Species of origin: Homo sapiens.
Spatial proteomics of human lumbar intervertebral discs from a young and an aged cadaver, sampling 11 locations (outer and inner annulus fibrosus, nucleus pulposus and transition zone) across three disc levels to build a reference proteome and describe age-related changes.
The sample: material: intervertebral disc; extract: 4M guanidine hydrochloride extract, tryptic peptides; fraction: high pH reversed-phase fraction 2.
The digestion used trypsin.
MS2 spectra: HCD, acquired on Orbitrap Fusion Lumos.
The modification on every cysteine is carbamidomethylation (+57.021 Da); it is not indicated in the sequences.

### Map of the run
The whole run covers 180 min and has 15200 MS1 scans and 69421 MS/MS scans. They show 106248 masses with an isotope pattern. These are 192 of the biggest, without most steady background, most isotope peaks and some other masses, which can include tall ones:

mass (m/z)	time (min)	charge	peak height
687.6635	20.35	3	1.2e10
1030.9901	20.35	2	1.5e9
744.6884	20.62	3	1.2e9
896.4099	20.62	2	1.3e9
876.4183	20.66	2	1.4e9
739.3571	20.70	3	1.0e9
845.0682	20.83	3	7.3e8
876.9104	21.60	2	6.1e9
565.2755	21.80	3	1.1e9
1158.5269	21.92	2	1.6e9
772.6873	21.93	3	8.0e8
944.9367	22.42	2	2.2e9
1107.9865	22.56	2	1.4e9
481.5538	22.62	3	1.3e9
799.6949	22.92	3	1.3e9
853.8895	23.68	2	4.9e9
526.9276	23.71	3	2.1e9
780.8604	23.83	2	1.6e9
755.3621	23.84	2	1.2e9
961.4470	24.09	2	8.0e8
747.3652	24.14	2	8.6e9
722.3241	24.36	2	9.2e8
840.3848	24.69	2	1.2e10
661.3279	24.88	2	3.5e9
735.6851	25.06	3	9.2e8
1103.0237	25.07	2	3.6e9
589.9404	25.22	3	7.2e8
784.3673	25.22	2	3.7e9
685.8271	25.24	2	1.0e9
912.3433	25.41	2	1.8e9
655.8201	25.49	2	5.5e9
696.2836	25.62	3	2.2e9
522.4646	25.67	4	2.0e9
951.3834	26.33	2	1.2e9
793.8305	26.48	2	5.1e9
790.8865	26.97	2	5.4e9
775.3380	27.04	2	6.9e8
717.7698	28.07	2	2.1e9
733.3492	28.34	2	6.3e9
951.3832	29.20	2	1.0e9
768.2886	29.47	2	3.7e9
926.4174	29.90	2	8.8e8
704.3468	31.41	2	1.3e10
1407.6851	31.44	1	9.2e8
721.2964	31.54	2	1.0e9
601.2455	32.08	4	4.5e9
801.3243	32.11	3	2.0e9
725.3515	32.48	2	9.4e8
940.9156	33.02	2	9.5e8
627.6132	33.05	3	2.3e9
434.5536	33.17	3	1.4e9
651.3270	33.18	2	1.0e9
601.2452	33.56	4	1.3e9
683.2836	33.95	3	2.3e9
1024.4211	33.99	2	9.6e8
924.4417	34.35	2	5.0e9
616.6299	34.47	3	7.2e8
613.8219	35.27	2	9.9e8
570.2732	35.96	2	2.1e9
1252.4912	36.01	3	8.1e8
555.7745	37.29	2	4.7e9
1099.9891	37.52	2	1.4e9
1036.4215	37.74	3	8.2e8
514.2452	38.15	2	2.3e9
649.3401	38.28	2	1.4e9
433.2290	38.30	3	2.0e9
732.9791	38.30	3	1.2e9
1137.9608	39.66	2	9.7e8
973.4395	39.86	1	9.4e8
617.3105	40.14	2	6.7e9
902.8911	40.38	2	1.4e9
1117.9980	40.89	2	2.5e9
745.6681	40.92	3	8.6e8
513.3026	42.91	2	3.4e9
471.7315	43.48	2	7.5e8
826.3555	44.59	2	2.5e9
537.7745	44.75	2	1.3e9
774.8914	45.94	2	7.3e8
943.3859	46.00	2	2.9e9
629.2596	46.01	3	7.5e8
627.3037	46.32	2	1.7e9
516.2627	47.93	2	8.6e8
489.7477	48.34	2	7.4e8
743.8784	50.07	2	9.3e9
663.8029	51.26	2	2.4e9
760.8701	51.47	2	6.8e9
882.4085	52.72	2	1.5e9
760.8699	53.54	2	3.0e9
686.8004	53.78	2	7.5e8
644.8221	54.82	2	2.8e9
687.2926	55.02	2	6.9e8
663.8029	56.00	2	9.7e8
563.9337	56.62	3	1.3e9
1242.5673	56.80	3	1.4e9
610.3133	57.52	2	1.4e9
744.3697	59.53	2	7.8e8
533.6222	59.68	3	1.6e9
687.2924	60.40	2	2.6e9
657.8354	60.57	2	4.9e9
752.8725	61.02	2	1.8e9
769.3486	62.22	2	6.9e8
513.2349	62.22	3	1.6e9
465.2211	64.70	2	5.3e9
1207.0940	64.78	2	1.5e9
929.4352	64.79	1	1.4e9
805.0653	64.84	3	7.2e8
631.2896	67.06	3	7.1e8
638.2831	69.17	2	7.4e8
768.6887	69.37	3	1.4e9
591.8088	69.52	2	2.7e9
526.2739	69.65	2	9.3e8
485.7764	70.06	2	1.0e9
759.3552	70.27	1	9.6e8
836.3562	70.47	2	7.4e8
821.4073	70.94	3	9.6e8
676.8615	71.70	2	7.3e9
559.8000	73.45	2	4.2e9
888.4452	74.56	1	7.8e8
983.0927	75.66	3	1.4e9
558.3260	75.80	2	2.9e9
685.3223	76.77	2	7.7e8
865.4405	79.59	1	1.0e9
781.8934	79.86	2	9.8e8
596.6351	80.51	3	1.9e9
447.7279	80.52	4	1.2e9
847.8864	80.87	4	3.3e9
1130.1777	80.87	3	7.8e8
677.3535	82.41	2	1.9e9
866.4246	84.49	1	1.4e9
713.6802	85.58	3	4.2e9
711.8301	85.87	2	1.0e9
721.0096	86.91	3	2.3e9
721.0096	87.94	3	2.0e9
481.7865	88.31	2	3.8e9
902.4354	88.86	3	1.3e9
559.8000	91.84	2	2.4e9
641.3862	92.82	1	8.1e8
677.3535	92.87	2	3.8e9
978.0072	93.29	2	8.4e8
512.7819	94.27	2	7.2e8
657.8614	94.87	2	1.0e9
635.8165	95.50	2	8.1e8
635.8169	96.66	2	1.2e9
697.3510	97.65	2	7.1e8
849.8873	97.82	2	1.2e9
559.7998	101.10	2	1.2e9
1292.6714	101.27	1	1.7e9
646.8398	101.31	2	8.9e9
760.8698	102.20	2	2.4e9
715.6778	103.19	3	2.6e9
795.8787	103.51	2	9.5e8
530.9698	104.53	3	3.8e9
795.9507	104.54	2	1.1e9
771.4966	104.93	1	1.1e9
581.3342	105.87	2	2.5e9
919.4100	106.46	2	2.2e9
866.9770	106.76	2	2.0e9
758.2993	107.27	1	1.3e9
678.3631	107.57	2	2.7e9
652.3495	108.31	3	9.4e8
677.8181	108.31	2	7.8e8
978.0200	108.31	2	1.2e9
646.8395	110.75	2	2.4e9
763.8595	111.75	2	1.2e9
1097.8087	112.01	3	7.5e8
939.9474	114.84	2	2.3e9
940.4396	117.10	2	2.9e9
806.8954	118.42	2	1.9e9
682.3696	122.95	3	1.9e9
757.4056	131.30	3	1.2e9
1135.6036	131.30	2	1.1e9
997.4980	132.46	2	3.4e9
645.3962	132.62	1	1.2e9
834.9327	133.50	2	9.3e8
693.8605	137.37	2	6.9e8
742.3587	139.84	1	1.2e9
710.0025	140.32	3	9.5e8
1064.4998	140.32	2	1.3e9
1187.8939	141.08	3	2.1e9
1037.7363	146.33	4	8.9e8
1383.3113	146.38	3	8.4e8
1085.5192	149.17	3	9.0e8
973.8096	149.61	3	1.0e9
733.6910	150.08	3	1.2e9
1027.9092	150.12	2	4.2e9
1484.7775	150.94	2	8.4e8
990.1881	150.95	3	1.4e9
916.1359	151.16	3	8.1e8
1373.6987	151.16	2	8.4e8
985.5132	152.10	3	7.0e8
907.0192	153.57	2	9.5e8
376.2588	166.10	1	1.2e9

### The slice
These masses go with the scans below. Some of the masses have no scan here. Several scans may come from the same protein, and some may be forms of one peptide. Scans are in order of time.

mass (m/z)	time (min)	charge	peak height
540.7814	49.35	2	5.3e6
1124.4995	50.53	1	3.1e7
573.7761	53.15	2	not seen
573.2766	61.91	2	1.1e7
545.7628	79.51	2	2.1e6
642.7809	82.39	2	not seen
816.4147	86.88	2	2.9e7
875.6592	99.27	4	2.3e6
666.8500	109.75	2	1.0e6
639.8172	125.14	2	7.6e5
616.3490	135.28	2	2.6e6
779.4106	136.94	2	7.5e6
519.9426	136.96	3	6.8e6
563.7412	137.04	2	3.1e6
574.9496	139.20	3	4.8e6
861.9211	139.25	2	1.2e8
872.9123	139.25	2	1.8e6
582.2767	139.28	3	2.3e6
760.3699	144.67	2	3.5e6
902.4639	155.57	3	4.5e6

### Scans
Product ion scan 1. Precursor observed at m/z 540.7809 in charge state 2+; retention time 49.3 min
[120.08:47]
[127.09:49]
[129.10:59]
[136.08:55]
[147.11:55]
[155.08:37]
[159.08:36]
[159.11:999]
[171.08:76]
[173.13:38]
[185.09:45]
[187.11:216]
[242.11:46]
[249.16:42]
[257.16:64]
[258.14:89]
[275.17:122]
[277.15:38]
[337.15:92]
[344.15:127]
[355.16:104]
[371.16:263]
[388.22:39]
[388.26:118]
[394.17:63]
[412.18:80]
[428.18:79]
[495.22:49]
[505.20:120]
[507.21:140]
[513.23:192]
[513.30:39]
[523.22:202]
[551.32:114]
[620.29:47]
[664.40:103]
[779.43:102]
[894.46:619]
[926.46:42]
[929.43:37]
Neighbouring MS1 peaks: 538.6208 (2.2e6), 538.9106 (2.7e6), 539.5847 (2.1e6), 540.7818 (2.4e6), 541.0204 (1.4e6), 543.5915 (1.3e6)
Candidate: SVN[Deamidated]DLYIQK
Certainty: high
From: Heparin cofactor 2 (SERPIND1, P05546)
Identified fragments:
m/z 159.11: a2
m/z 894.46: y7
m/z 187.11: b2
m/z 507.21: internal-N[Deamidated]DLY
m/z 344.15: internal-N[Deamidated]DL
m/z 275.17: y2
m/z 388.26: y3
m/z 551.32: y4
m/z 664.40: y5
m/z 779.43: y6
m/z 258.14: y2-NH3
m/z 257.16: y2-H2O
m/z 129.10: y1-H2O
m/z 147.11: y1
m/z 136.08: immonium Y
m/z 249.16: internal-LY-CO
m/z 277.15: internal-LY

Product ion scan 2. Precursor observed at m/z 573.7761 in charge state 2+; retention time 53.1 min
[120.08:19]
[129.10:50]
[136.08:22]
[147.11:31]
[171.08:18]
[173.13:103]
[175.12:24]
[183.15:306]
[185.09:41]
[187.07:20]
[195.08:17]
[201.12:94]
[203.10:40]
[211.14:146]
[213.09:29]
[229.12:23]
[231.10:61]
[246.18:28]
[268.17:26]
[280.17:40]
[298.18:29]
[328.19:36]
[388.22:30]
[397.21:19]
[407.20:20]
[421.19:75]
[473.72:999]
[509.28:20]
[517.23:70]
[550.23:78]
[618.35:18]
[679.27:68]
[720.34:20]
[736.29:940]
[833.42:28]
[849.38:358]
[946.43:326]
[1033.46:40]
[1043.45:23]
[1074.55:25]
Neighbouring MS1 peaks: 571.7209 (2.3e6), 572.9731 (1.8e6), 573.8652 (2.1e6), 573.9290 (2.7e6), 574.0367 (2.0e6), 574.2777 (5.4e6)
Candidate: LSPLGEEMRD
Certainty: high
From: Apolipoprotein A-I (APOA1, P02647)
Identified fragments:
m/z 473.72: y8^2
m/z 736.29: y6
m/z 849.38: y7
m/z 946.43: y8
m/z 183.15: internal-PL-CO
m/z 211.14: internal-PL
m/z 173.13: a2
m/z 201.12: b2
m/z 550.23: y4
m/z 421.19: y3
m/z 517.23: y9^2
m/z 679.27: y5
m/z 185.09: internal-SP
m/z 1033.46: y9
m/z 280.17: b3-H2O
m/z 298.18: b3
m/z 268.17: internal-PLG
m/z 187.07: internal-GE
m/z 397.21: internal-PLGE

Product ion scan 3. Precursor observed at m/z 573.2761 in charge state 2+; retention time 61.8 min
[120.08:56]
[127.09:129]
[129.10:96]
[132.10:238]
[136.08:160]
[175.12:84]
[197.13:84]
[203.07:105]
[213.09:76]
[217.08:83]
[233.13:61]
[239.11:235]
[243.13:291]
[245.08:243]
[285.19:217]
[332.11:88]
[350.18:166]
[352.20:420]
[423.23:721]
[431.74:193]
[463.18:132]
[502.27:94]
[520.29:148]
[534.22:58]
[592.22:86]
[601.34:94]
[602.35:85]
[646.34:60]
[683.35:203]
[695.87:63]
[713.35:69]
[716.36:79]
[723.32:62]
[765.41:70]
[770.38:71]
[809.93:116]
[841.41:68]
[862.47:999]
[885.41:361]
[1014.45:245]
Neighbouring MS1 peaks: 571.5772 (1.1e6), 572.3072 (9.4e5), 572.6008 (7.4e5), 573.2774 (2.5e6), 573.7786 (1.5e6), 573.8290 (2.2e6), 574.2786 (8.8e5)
Candidate: THLAPYSDEL
Certainty: high
From: Apolipoprotein A-I (APOA1, P02647)
Identified fragments:
m/z 423.23: b4
m/z 352.20: b3
m/z 885.41: b8
m/z 243.13: y2-H2O
m/z 1014.45: b9
m/z 245.08: internal-DE
m/z 132.10: y1
m/z 239.11: b2
m/z 683.35: b6
m/z 136.08: immonium Y
m/z 520.29: b5
m/z 463.18: internal-PYSD
m/z 203.07: internal-SD
m/z 332.11: internal-SDE
m/z 592.22: internal-PYSDE
m/z 217.08: internal-DE-CO
m/z 770.38: b7
m/z 723.32: y6

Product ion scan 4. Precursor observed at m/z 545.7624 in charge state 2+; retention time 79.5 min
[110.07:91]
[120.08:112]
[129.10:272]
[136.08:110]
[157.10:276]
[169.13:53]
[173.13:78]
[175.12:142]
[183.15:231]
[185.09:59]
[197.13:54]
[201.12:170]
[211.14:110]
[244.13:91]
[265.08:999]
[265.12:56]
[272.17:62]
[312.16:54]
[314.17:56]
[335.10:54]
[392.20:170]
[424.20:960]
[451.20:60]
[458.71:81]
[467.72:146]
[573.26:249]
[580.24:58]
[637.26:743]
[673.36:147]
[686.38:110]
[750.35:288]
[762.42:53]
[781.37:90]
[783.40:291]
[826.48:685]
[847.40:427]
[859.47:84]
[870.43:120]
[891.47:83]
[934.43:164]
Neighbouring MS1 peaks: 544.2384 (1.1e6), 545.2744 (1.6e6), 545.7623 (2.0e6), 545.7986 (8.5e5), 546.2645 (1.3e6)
Candidate: [Carbamyl]-LSPLGEEM[Oxidation]R
Certainty: fairly high
From: Apolipoprotein A-I (APOA1, P02647)
Identified fragments:
m/z 424.20: y7^2
m/z 637.26: y5
m/z 847.40: y7
m/z 783.40: y7-CH4SO
m/z 750.35: y6
m/z 157.10: b1
m/z 129.10: a1
m/z 573.26: y5-CH4SO
m/z 183.15: internal-PL-CO
m/z 392.20: y7-CH4SO^2
m/z 934.43: y8
m/z 467.72: y8^2
m/z 175.12: y1
m/z 870.43: y8-CH4SO
m/z 211.14: internal-PL
m/z 244.13: b2
m/z 458.71: y8-H2O^2
m/z 451.20: y3
m/z 185.09: internal-SP
m/z 580.24: y4

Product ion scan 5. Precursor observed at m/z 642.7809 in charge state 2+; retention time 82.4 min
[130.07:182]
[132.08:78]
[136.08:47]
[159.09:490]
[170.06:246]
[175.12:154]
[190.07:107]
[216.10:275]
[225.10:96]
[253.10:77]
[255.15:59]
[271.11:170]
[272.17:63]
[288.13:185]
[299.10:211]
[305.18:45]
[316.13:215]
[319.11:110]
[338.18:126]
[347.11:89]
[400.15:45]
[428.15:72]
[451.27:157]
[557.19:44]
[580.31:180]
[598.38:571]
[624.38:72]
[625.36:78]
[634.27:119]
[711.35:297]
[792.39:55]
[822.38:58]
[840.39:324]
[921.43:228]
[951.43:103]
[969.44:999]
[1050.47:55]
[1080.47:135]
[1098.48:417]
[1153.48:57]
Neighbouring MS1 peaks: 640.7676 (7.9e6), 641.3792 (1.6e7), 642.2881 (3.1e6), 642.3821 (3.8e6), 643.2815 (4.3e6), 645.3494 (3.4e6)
Candidate: WQ[Deamidated]EEMELYR
Certainty: high
From: Apolipoprotein A-I (APOA1, P02647)
Identified fragments:
m/z 969.44: y7
m/z 159.09: immonium W
m/z 1098.48: y8
m/z 840.39: y6
m/z 711.35: y5
m/z 316.13: b2
m/z 299.10: b2-NH3
m/z 288.13: a2
m/z 580.31: y4
m/z 451.27: y3
m/z 175.12: y1
m/z 1080.47: y8-H2O
m/z 338.18: y2
m/z 634.27: precursor-NH3^2
m/z 951.43: y7-H2O
m/z 428.15: b3-NH3
m/z 822.38: y6-H2O
m/z 136.08: immonium Y
m/z 557.19: b4-NH3

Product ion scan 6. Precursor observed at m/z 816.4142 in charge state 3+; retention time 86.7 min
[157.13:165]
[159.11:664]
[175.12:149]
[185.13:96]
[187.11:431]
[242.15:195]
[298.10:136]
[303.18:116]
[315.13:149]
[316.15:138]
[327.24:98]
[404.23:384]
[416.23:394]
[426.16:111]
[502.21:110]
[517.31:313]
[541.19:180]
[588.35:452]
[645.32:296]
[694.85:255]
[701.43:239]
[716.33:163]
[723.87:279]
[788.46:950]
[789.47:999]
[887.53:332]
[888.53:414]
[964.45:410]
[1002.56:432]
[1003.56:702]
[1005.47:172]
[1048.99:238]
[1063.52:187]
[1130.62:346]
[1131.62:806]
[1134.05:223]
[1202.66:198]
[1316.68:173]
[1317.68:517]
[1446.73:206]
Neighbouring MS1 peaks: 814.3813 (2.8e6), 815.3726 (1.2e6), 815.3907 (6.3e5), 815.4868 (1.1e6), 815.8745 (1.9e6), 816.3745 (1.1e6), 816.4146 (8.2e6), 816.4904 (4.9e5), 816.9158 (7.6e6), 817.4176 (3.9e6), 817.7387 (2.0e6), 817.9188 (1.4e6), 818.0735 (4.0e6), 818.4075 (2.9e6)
Candidate: EGGQTAPASTRLFQ[Deamidated]VRANSAGATR
Certainty: very low
Alternatives: EGGQTAPASTRLFQVRAN[Deamidated]SAGATR, very low; EGGQ[Deamidated]TAPASTRLFQVRANSAGATR, very low
From: Gelsolin (GSN, P06396), if the peptide is right
Identified fragments for the first candidate:
m/z 1002.56: y10
m/z 404.23: y4
m/z 1316.68: b13
m/z 175.12: y1

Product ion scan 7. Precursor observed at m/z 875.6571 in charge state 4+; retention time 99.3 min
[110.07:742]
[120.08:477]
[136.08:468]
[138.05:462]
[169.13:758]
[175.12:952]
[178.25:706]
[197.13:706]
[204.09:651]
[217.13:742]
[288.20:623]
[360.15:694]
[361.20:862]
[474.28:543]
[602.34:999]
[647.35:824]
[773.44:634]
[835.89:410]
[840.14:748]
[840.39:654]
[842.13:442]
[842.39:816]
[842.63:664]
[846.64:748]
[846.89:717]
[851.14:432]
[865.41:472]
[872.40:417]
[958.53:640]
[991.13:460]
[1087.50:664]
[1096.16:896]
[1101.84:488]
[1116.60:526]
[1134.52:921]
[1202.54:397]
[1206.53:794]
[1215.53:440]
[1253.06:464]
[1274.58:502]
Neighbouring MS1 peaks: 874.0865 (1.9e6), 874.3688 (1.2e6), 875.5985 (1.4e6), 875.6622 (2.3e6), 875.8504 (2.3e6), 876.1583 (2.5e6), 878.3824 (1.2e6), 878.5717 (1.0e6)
Candidate: VPFDAATLHTSTAMAAQHGMDDDGTGQK[Carbamyl]QIWR
Certainty: low
From: Gelsolin (GSN, P06396), if the peptide is right
Identified fragments:
m/z 602.34: y4
m/z 175.12: y1
m/z 361.20: y2
m/z 169.13: a2
m/z 110.07: immonium H
m/z 197.13: b2
m/z 360.15: internal-PFD
m/z 958.53: y7
m/z 773.44: y5
m/z 474.28: y3
m/z 1116.60: y9
m/z 1274.58: y23^2
m/z 1101.84: y30^3
m/z 120.08: immonium F
m/z 1215.53: y22-NH3^2

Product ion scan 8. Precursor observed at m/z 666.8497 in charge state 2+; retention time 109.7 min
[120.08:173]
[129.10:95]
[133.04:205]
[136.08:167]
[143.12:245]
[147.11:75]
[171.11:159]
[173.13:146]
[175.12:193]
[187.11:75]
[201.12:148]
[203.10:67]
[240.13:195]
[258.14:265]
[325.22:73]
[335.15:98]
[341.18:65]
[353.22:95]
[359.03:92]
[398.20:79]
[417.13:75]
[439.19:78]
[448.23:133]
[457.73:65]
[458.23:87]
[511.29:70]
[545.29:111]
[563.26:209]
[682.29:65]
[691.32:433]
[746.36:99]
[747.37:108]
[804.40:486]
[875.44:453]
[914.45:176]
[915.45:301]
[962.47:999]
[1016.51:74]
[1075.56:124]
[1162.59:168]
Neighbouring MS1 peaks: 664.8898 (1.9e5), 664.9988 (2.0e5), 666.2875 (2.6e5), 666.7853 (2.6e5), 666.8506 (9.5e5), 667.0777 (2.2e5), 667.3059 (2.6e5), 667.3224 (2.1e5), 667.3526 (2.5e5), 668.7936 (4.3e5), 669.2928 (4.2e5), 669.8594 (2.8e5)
Candidate: GLSLSALQDLCR
Certainty: high
From: Troponin I, slow skeletal muscle (TNNI1, P19237)
Identified fragments:
m/z 962.47: y8
m/z 804.40: y6
m/z 875.44: y7
m/z 691.32: y5
m/z 258.14: b3
m/z 143.12: a2
m/z 563.26: y4
m/z 133.04: immonium C(cam)
m/z 240.13: b3-H2O
m/z 175.12: y1
m/z 1162.59: y10
m/z 171.11: b2
m/z 201.12: internal-LS
m/z 173.13: internal-LS-CO
m/z 448.23: y3
m/z 1075.56: y9
m/z 335.15: y2
m/z 353.22: b4-H2O
m/z 511.29: b6-H2O

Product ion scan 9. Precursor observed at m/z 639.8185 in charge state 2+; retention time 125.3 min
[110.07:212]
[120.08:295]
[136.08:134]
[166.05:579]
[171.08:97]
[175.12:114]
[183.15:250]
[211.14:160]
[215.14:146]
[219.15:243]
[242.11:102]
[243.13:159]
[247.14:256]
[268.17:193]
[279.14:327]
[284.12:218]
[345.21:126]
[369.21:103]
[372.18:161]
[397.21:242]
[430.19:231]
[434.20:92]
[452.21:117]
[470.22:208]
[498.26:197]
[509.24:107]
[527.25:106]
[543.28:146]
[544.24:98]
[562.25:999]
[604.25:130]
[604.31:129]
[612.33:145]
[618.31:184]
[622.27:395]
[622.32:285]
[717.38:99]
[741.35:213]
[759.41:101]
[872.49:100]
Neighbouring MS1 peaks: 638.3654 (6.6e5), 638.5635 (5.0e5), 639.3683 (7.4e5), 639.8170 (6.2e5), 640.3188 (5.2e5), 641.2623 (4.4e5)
Candidate: FVIEEVPGELM[Oxidation]
Certainty: high
From: Gelsolin (GSN, P06396)
Identified fragments:
m/z 562.25: y5
m/z 166.05: y1
m/z 279.14: y2
m/z 120.08: immonium F
m/z 247.14: b2
m/z 219.15: a2
m/z 397.21: internal-PGEL
m/z 284.12: internal-PGE
m/z 498.26: y5-CH4SO
m/z 618.31: b5
m/z 372.18: internal-IEE
m/z 215.14: y2-CH4SO
m/z 717.38: b6
m/z 544.24: y5-H2O

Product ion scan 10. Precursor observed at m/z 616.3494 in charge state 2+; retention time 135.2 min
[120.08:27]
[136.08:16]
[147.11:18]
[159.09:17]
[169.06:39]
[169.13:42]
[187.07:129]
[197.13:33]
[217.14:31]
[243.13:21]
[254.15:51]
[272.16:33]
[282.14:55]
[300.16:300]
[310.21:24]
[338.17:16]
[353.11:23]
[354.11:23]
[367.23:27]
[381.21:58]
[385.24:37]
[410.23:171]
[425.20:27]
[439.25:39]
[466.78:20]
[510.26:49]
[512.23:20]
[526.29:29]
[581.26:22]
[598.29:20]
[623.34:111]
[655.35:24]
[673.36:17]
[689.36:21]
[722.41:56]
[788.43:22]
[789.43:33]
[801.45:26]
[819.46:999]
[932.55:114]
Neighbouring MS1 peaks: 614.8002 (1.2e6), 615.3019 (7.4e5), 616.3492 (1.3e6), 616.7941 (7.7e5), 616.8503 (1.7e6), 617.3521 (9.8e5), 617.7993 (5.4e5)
Candidate: Q[Deamidated]GLLPVLESFK
Certainty: high
From: Apolipoprotein A-I (APOA1, P02647)
Identified fragments:
m/z 819.46: y7
m/z 300.16: b3
m/z 410.23: y7^2
m/z 187.07: b2
m/z 932.55: y8
m/z 623.34: y5
m/z 381.21: y3
m/z 722.41: y6
m/z 282.14: b3-H2O
m/z 510.26: y4
m/z 169.13: internal-PV-CO
m/z 169.06: b2-H2O
m/z 439.25: internal-PVLE
m/z 272.16: a3
m/z 197.13: internal-PV
m/z 526.29: internal-PVLES
m/z 120.08: immonium F
m/z 801.45: y7-H2O
m/z 310.21: internal-LPV
m/z 243.13: internal-LE
m/z 466.78: y8^2
m/z 147.11: y1
m/z 673.36: internal-PVLESF

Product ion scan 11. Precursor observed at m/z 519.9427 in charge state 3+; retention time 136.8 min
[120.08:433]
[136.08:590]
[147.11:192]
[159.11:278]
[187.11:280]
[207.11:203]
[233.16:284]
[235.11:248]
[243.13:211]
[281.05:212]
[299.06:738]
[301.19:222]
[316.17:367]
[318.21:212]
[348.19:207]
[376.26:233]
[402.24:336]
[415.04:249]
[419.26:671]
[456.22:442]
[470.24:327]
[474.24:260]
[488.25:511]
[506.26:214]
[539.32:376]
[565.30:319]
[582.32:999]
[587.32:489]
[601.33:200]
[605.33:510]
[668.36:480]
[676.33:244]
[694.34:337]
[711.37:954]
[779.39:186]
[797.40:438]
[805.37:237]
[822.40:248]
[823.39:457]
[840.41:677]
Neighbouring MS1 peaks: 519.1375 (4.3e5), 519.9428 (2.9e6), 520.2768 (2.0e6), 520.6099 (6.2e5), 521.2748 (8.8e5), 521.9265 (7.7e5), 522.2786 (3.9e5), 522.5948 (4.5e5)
Candidate: VSFLSALEEYTK[Carbamyl]K
Certainty: fairly high
From: Apolipoprotein A-I (APOA1, P02647)
Identified fragments:
m/z 582.32: y4
m/z 711.37: y5
m/z 840.41: y6
m/z 419.26: y3
m/z 136.08: immonium Y
m/z 605.33: b6
m/z 587.32: b6-H2O
m/z 823.39: y6-NH3
m/z 120.08: immonium F
m/z 316.17: b3-H2O
m/z 694.34: y5-NH3
m/z 402.24: y3-NH3
m/z 565.30: y4-NH3
m/z 187.11: b2
m/z 159.11: a2
m/z 235.11: internal-SF
m/z 822.40: y6-H2O
m/z 301.19: y2-NH3
m/z 318.21: y2
m/z 243.13: internal-LE
m/z 348.19: internal-SFL
m/z 207.11: internal-SF-CO
m/z 147.11: y1

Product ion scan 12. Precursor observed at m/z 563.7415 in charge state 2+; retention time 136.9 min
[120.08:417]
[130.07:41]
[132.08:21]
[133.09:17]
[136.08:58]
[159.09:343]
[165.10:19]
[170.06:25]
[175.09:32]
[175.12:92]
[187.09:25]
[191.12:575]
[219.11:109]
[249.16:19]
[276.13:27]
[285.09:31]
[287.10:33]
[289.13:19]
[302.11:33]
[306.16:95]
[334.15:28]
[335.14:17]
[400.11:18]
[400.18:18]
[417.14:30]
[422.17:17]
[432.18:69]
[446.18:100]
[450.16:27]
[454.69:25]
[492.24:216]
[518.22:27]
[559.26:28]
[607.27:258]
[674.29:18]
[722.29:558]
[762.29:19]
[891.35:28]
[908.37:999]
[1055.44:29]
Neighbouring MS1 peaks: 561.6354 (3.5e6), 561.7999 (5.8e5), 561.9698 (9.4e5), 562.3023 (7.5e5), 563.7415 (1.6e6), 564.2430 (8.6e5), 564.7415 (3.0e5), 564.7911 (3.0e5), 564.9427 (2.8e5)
Candidate: AFWDDWMR
Certainty: high
From: Alpha-1,3-mannosyl-glycoprotein 2-beta-N-acetylglucosaminyltransferase (MGAT1, P26572)
Identified fragments:
m/z 908.37: y6
m/z 191.12: a2
m/z 722.29: y5
m/z 120.08: immonium F
m/z 159.09: immonium W
m/z 607.27: y4
m/z 492.24: y3
m/z 219.11: b2
m/z 446.18: y6-NH3^2
m/z 306.16: y2
m/z 175.12: y1
m/z 302.11: internal-WD
m/z 417.14: internal-WDD
m/z 1055.44: y7
m/z 334.15: internal-FW
m/z 891.35: y6-NH3
m/z 454.69: y6^2
m/z 289.13: y2-NH3

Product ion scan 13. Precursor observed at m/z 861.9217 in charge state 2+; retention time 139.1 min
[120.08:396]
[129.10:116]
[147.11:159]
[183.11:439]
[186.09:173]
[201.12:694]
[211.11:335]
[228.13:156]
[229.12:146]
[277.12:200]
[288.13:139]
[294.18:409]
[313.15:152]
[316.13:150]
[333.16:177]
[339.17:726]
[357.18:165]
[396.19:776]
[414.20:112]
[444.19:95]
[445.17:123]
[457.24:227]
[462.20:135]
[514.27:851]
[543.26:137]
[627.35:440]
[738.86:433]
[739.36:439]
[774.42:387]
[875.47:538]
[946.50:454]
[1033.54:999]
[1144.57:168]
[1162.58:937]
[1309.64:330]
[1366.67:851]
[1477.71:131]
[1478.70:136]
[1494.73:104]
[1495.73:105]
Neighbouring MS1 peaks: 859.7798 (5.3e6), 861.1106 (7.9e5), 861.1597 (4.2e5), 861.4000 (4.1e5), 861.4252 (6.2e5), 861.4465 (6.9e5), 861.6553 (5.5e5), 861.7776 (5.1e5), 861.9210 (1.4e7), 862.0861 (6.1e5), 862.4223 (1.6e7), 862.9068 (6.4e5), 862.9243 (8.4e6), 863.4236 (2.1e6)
Candidate: EVQGFESATFLGYFK
Certainty: high
From: Gelsolin (GSN, P06396)
Identified fragments:
m/z 1033.54: y9
m/z 1162.58: y10
m/z 514.27: y4
m/z 1366.67: y12
m/z 396.19: b4-H2O
m/z 339.17: b3-H2O
m/z 201.12: a2
m/z 875.47: y7
m/z 946.50: y8
m/z 627.35: y5
m/z 739.36: y13-H2O^2 iso1
m/z 738.86: y13-H2O^2
m/z 294.18: y2
m/z 120.08: immonium F
m/z 774.42: y6
m/z 211.11: b2-H2O
m/z 1309.64: y11
m/z 457.24: y3
m/z 277.12: internal-FE
m/z 333.16: internal-QGF
m/z 186.09: internal-QG
m/z 1144.57: y10-H2O
m/z 357.18: b3
m/z 147.11: y1
m/z 228.13: internal-VQ
m/z 229.12: b2
m/z 543.26: b5-H2O
m/z 1478.70: y13-NH3 iso1
m/z 462.20: internal-QGFE
m/z 1477.71: y13-NH3
m/z 129.10: y1-H2O
m/z 414.20: b4
m/z 1495.73: y13 iso1
m/z 1494.73: y13

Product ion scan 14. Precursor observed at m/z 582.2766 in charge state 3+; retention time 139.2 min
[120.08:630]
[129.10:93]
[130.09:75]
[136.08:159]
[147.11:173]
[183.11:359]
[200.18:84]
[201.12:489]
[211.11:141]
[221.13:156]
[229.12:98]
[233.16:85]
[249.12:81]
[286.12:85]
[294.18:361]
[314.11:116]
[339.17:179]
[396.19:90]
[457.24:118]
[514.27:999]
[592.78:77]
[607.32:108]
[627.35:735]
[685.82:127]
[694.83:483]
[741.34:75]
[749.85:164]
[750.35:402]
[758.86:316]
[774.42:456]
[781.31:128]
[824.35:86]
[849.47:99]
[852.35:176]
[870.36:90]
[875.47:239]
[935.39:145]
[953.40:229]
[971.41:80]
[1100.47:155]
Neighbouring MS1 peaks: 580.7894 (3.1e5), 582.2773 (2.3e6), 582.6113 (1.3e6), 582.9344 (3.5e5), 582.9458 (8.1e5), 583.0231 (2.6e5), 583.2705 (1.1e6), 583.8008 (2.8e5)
Compared with scan 13, this peptide measures about 21.98 Da heavier. The peaks in common include that scan's b2, y1, y2, y3, y4, y5, y6 and y7.
Candidate: EVQGFESATFLGYFK + a sodium ion in place of a proton (+21.982 Da) (site open)
Certainty: fairly high
From: Gelsolin (GSN, P06396)
Identified fragments:
m/z 514.27: y4
m/z 627.35: y5
m/z 120.08: immonium F
m/z 201.12: a2
m/z 694.83: y12^2
m/z 774.42: y6
m/z 750.35: y13-NH3^2
m/z 294.18: y2
m/z 758.86: y13^2
m/z 875.47: y7
m/z 953.40: b9-H2O
m/z 339.17: b3-H2O
m/z 852.35: b8-H2O
m/z 147.11: y1
m/z 749.85: y13-H2O^2
m/z 136.08: immonium Y
m/z 1100.47: b10-H2O
m/z 211.11: b2-H2O
m/z 781.31: b7-H2O
m/z 685.82: y12-H2O^2
m/z 457.24: y3
m/z 229.12: b2
m/z 129.10: y1-H2O
m/z 870.36: b8
m/z 396.19: b4-H2O
m/z 249.12: y4-NH3^2
m/z 971.41: b9
m/z 592.78: y10^2
m/z 130.09: y1-NH3

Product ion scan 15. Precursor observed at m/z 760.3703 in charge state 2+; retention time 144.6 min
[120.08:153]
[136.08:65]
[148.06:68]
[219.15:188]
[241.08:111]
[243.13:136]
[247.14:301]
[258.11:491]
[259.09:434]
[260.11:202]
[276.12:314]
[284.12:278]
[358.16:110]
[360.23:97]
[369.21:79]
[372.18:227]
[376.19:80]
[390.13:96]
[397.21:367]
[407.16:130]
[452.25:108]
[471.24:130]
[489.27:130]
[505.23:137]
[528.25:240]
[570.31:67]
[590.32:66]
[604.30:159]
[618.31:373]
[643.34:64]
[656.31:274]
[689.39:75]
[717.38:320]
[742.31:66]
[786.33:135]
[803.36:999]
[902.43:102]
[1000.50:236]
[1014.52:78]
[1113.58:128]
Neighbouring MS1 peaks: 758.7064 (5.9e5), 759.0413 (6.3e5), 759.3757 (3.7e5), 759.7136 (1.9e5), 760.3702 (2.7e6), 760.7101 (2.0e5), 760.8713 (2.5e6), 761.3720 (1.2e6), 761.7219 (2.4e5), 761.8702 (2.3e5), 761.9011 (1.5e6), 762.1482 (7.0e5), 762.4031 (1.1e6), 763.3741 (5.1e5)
Against scan 9, the neutral mass is about 241.10 Da heavier. Recurring here: scan 9's b2, b5 and b6. Shifted by that mass: that scan's y1 to 407.16 (y3 here), y5 to 803.36 (y7 here).
Candidate: FVIEEVPGELMQE
Certainty: high
From: Gelsolin (GSN, P06396)
Identified fragments:
m/z 803.36: y7
m/z 258.11: y2-H2O
m/z 259.09: y2-NH3
m/z 618.31: b5
m/z 397.21: internal-PGEL
m/z 717.38: b6
m/z 276.12: y2
m/z 247.14: b2
m/z 284.12: internal-PGE
m/z 656.31: internal-PGELMQ
m/z 528.25: internal-PGELM
m/z 1000.50: b9
m/z 372.18: internal-IEE
m/z 260.11: internal-MQ
m/z 219.15: a2
m/z 120.08: immonium F
m/z 243.13: internal-IE
m/z 786.33: y7-NH3
m/z 471.24: internal-VIEE
m/z 489.27: b4
m/z 407.16: y3
m/z 1113.58: b10
m/z 358.16: internal-EEV
m/z 902.43: y8
m/z 360.23: b3
m/z 390.13: y3-NH3
m/z 689.39: a6
m/z 148.06: y1
m/z 590.32: a5

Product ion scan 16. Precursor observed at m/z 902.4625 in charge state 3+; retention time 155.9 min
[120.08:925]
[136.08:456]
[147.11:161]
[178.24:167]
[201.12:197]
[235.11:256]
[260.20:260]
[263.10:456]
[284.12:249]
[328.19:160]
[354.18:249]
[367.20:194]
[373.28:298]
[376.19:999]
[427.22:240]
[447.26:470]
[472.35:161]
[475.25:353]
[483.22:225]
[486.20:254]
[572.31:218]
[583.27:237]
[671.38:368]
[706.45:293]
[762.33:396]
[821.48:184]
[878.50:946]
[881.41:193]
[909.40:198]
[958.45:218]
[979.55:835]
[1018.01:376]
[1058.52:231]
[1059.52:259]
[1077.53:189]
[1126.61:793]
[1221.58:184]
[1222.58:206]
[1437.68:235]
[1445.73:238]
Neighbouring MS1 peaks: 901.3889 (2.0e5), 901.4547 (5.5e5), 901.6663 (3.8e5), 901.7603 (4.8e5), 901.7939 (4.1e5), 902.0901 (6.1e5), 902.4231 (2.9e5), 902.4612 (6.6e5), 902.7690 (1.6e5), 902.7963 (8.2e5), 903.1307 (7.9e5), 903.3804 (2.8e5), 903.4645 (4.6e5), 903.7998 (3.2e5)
Candidate: FDLVPVPTN[Deamidated]LYGDFFTGDAYVILK
Certainty: fairly high
From: Gelsolin (GSN, P06396)
Identified fragments:
m/z 376.19: b3
m/z 878.50: y8
m/z 120.08: immonium F
m/z 979.55: y9
m/z 1126.61: y10
m/z 447.26: a4
m/z 136.08: immonium Y
m/z 263.10: b2
m/z 1018.01: y18^2
m/z 671.38: b6
m/z 475.25: b4
m/z 373.28: y3
m/z 706.45: y6
m/z 260.20: y2
m/z 235.11: a2
m/z 427.22: internal-PTN[Deamidated]L
m/z 1445.73: y13
m/z 572.31: b5
m/z 821.48: y7
m/z 147.11: y1
m/z 472.35: y4
m/z 328.19: internal-DLV

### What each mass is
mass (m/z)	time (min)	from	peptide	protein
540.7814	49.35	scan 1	SVN[Deamidated]DLYIQK	SERPIND1
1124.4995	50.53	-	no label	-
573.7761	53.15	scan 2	LSPLGEEMRD	APOA1
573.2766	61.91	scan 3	THLAPYSDEL	APOA1
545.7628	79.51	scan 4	[Carbamyl]-LSPLGEEM[Oxidation]R	APOA1
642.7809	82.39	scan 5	WQ[Deamidated]EEMELYR	APOA1
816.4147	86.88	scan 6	EGGQTAPASTRLFQ[Deamidated]VRANSAGATR (only a guess)	GSN, if the peptide is right
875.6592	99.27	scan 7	VPFDAATLHTSTAMAAQHGMDDDGTGQK[Carbamyl]QIWR (only a guess)	GSN, if the peptide is right
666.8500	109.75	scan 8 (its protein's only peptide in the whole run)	GLSLSALQDLCR	TNNI1 (rests on one peptide)
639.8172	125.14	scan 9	FVIEEVPGELM[Oxidation]	GSN
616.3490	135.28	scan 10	Q[Deamidated]GLLPVLESFK	APOA1
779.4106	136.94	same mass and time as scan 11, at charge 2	VSFLSALEEYTK[Carbamyl]K	APOA1
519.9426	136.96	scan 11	VSFLSALEEYTK[Carbamyl]K	APOA1
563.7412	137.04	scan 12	AFWDDWMR	MGAT1
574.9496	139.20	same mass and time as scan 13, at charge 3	EVQGFESATFLGYFK	GSN
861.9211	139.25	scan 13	EVQGFESATFLGYFK	GSN
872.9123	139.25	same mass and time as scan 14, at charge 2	EVQGFESATFLGYFK and a sodium ion in place of a proton (+21.982 Da), position not fixed by the fragments	GSN
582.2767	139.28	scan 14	EVQGFESATFLGYFK and a sodium ion in place of a proton (+21.982 Da), position not fixed by the fragments	GSN
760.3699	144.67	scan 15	FVIEEVPGELMQE	GSN
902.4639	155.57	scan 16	FDLVPVPTN[Deamidated]LYGDFFTGDAYVILK	GSN

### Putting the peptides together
- Scans 2, 3, 4, 5, 10 and 11: 6 peptides of Apolipoprotein A-I (APOA1, P02647). These scans cover residues 132-140, 165-174, 185-194 and 240-263 of its 267 residues.
- Scans 9, 13, 14, 15 and 16: 4 peptides of Gelsolin (GSN, P06396). These scans cover residues 76-99, 148-162 and 679-691 of its 782 residues. Scans 6 and 7 may belong here too.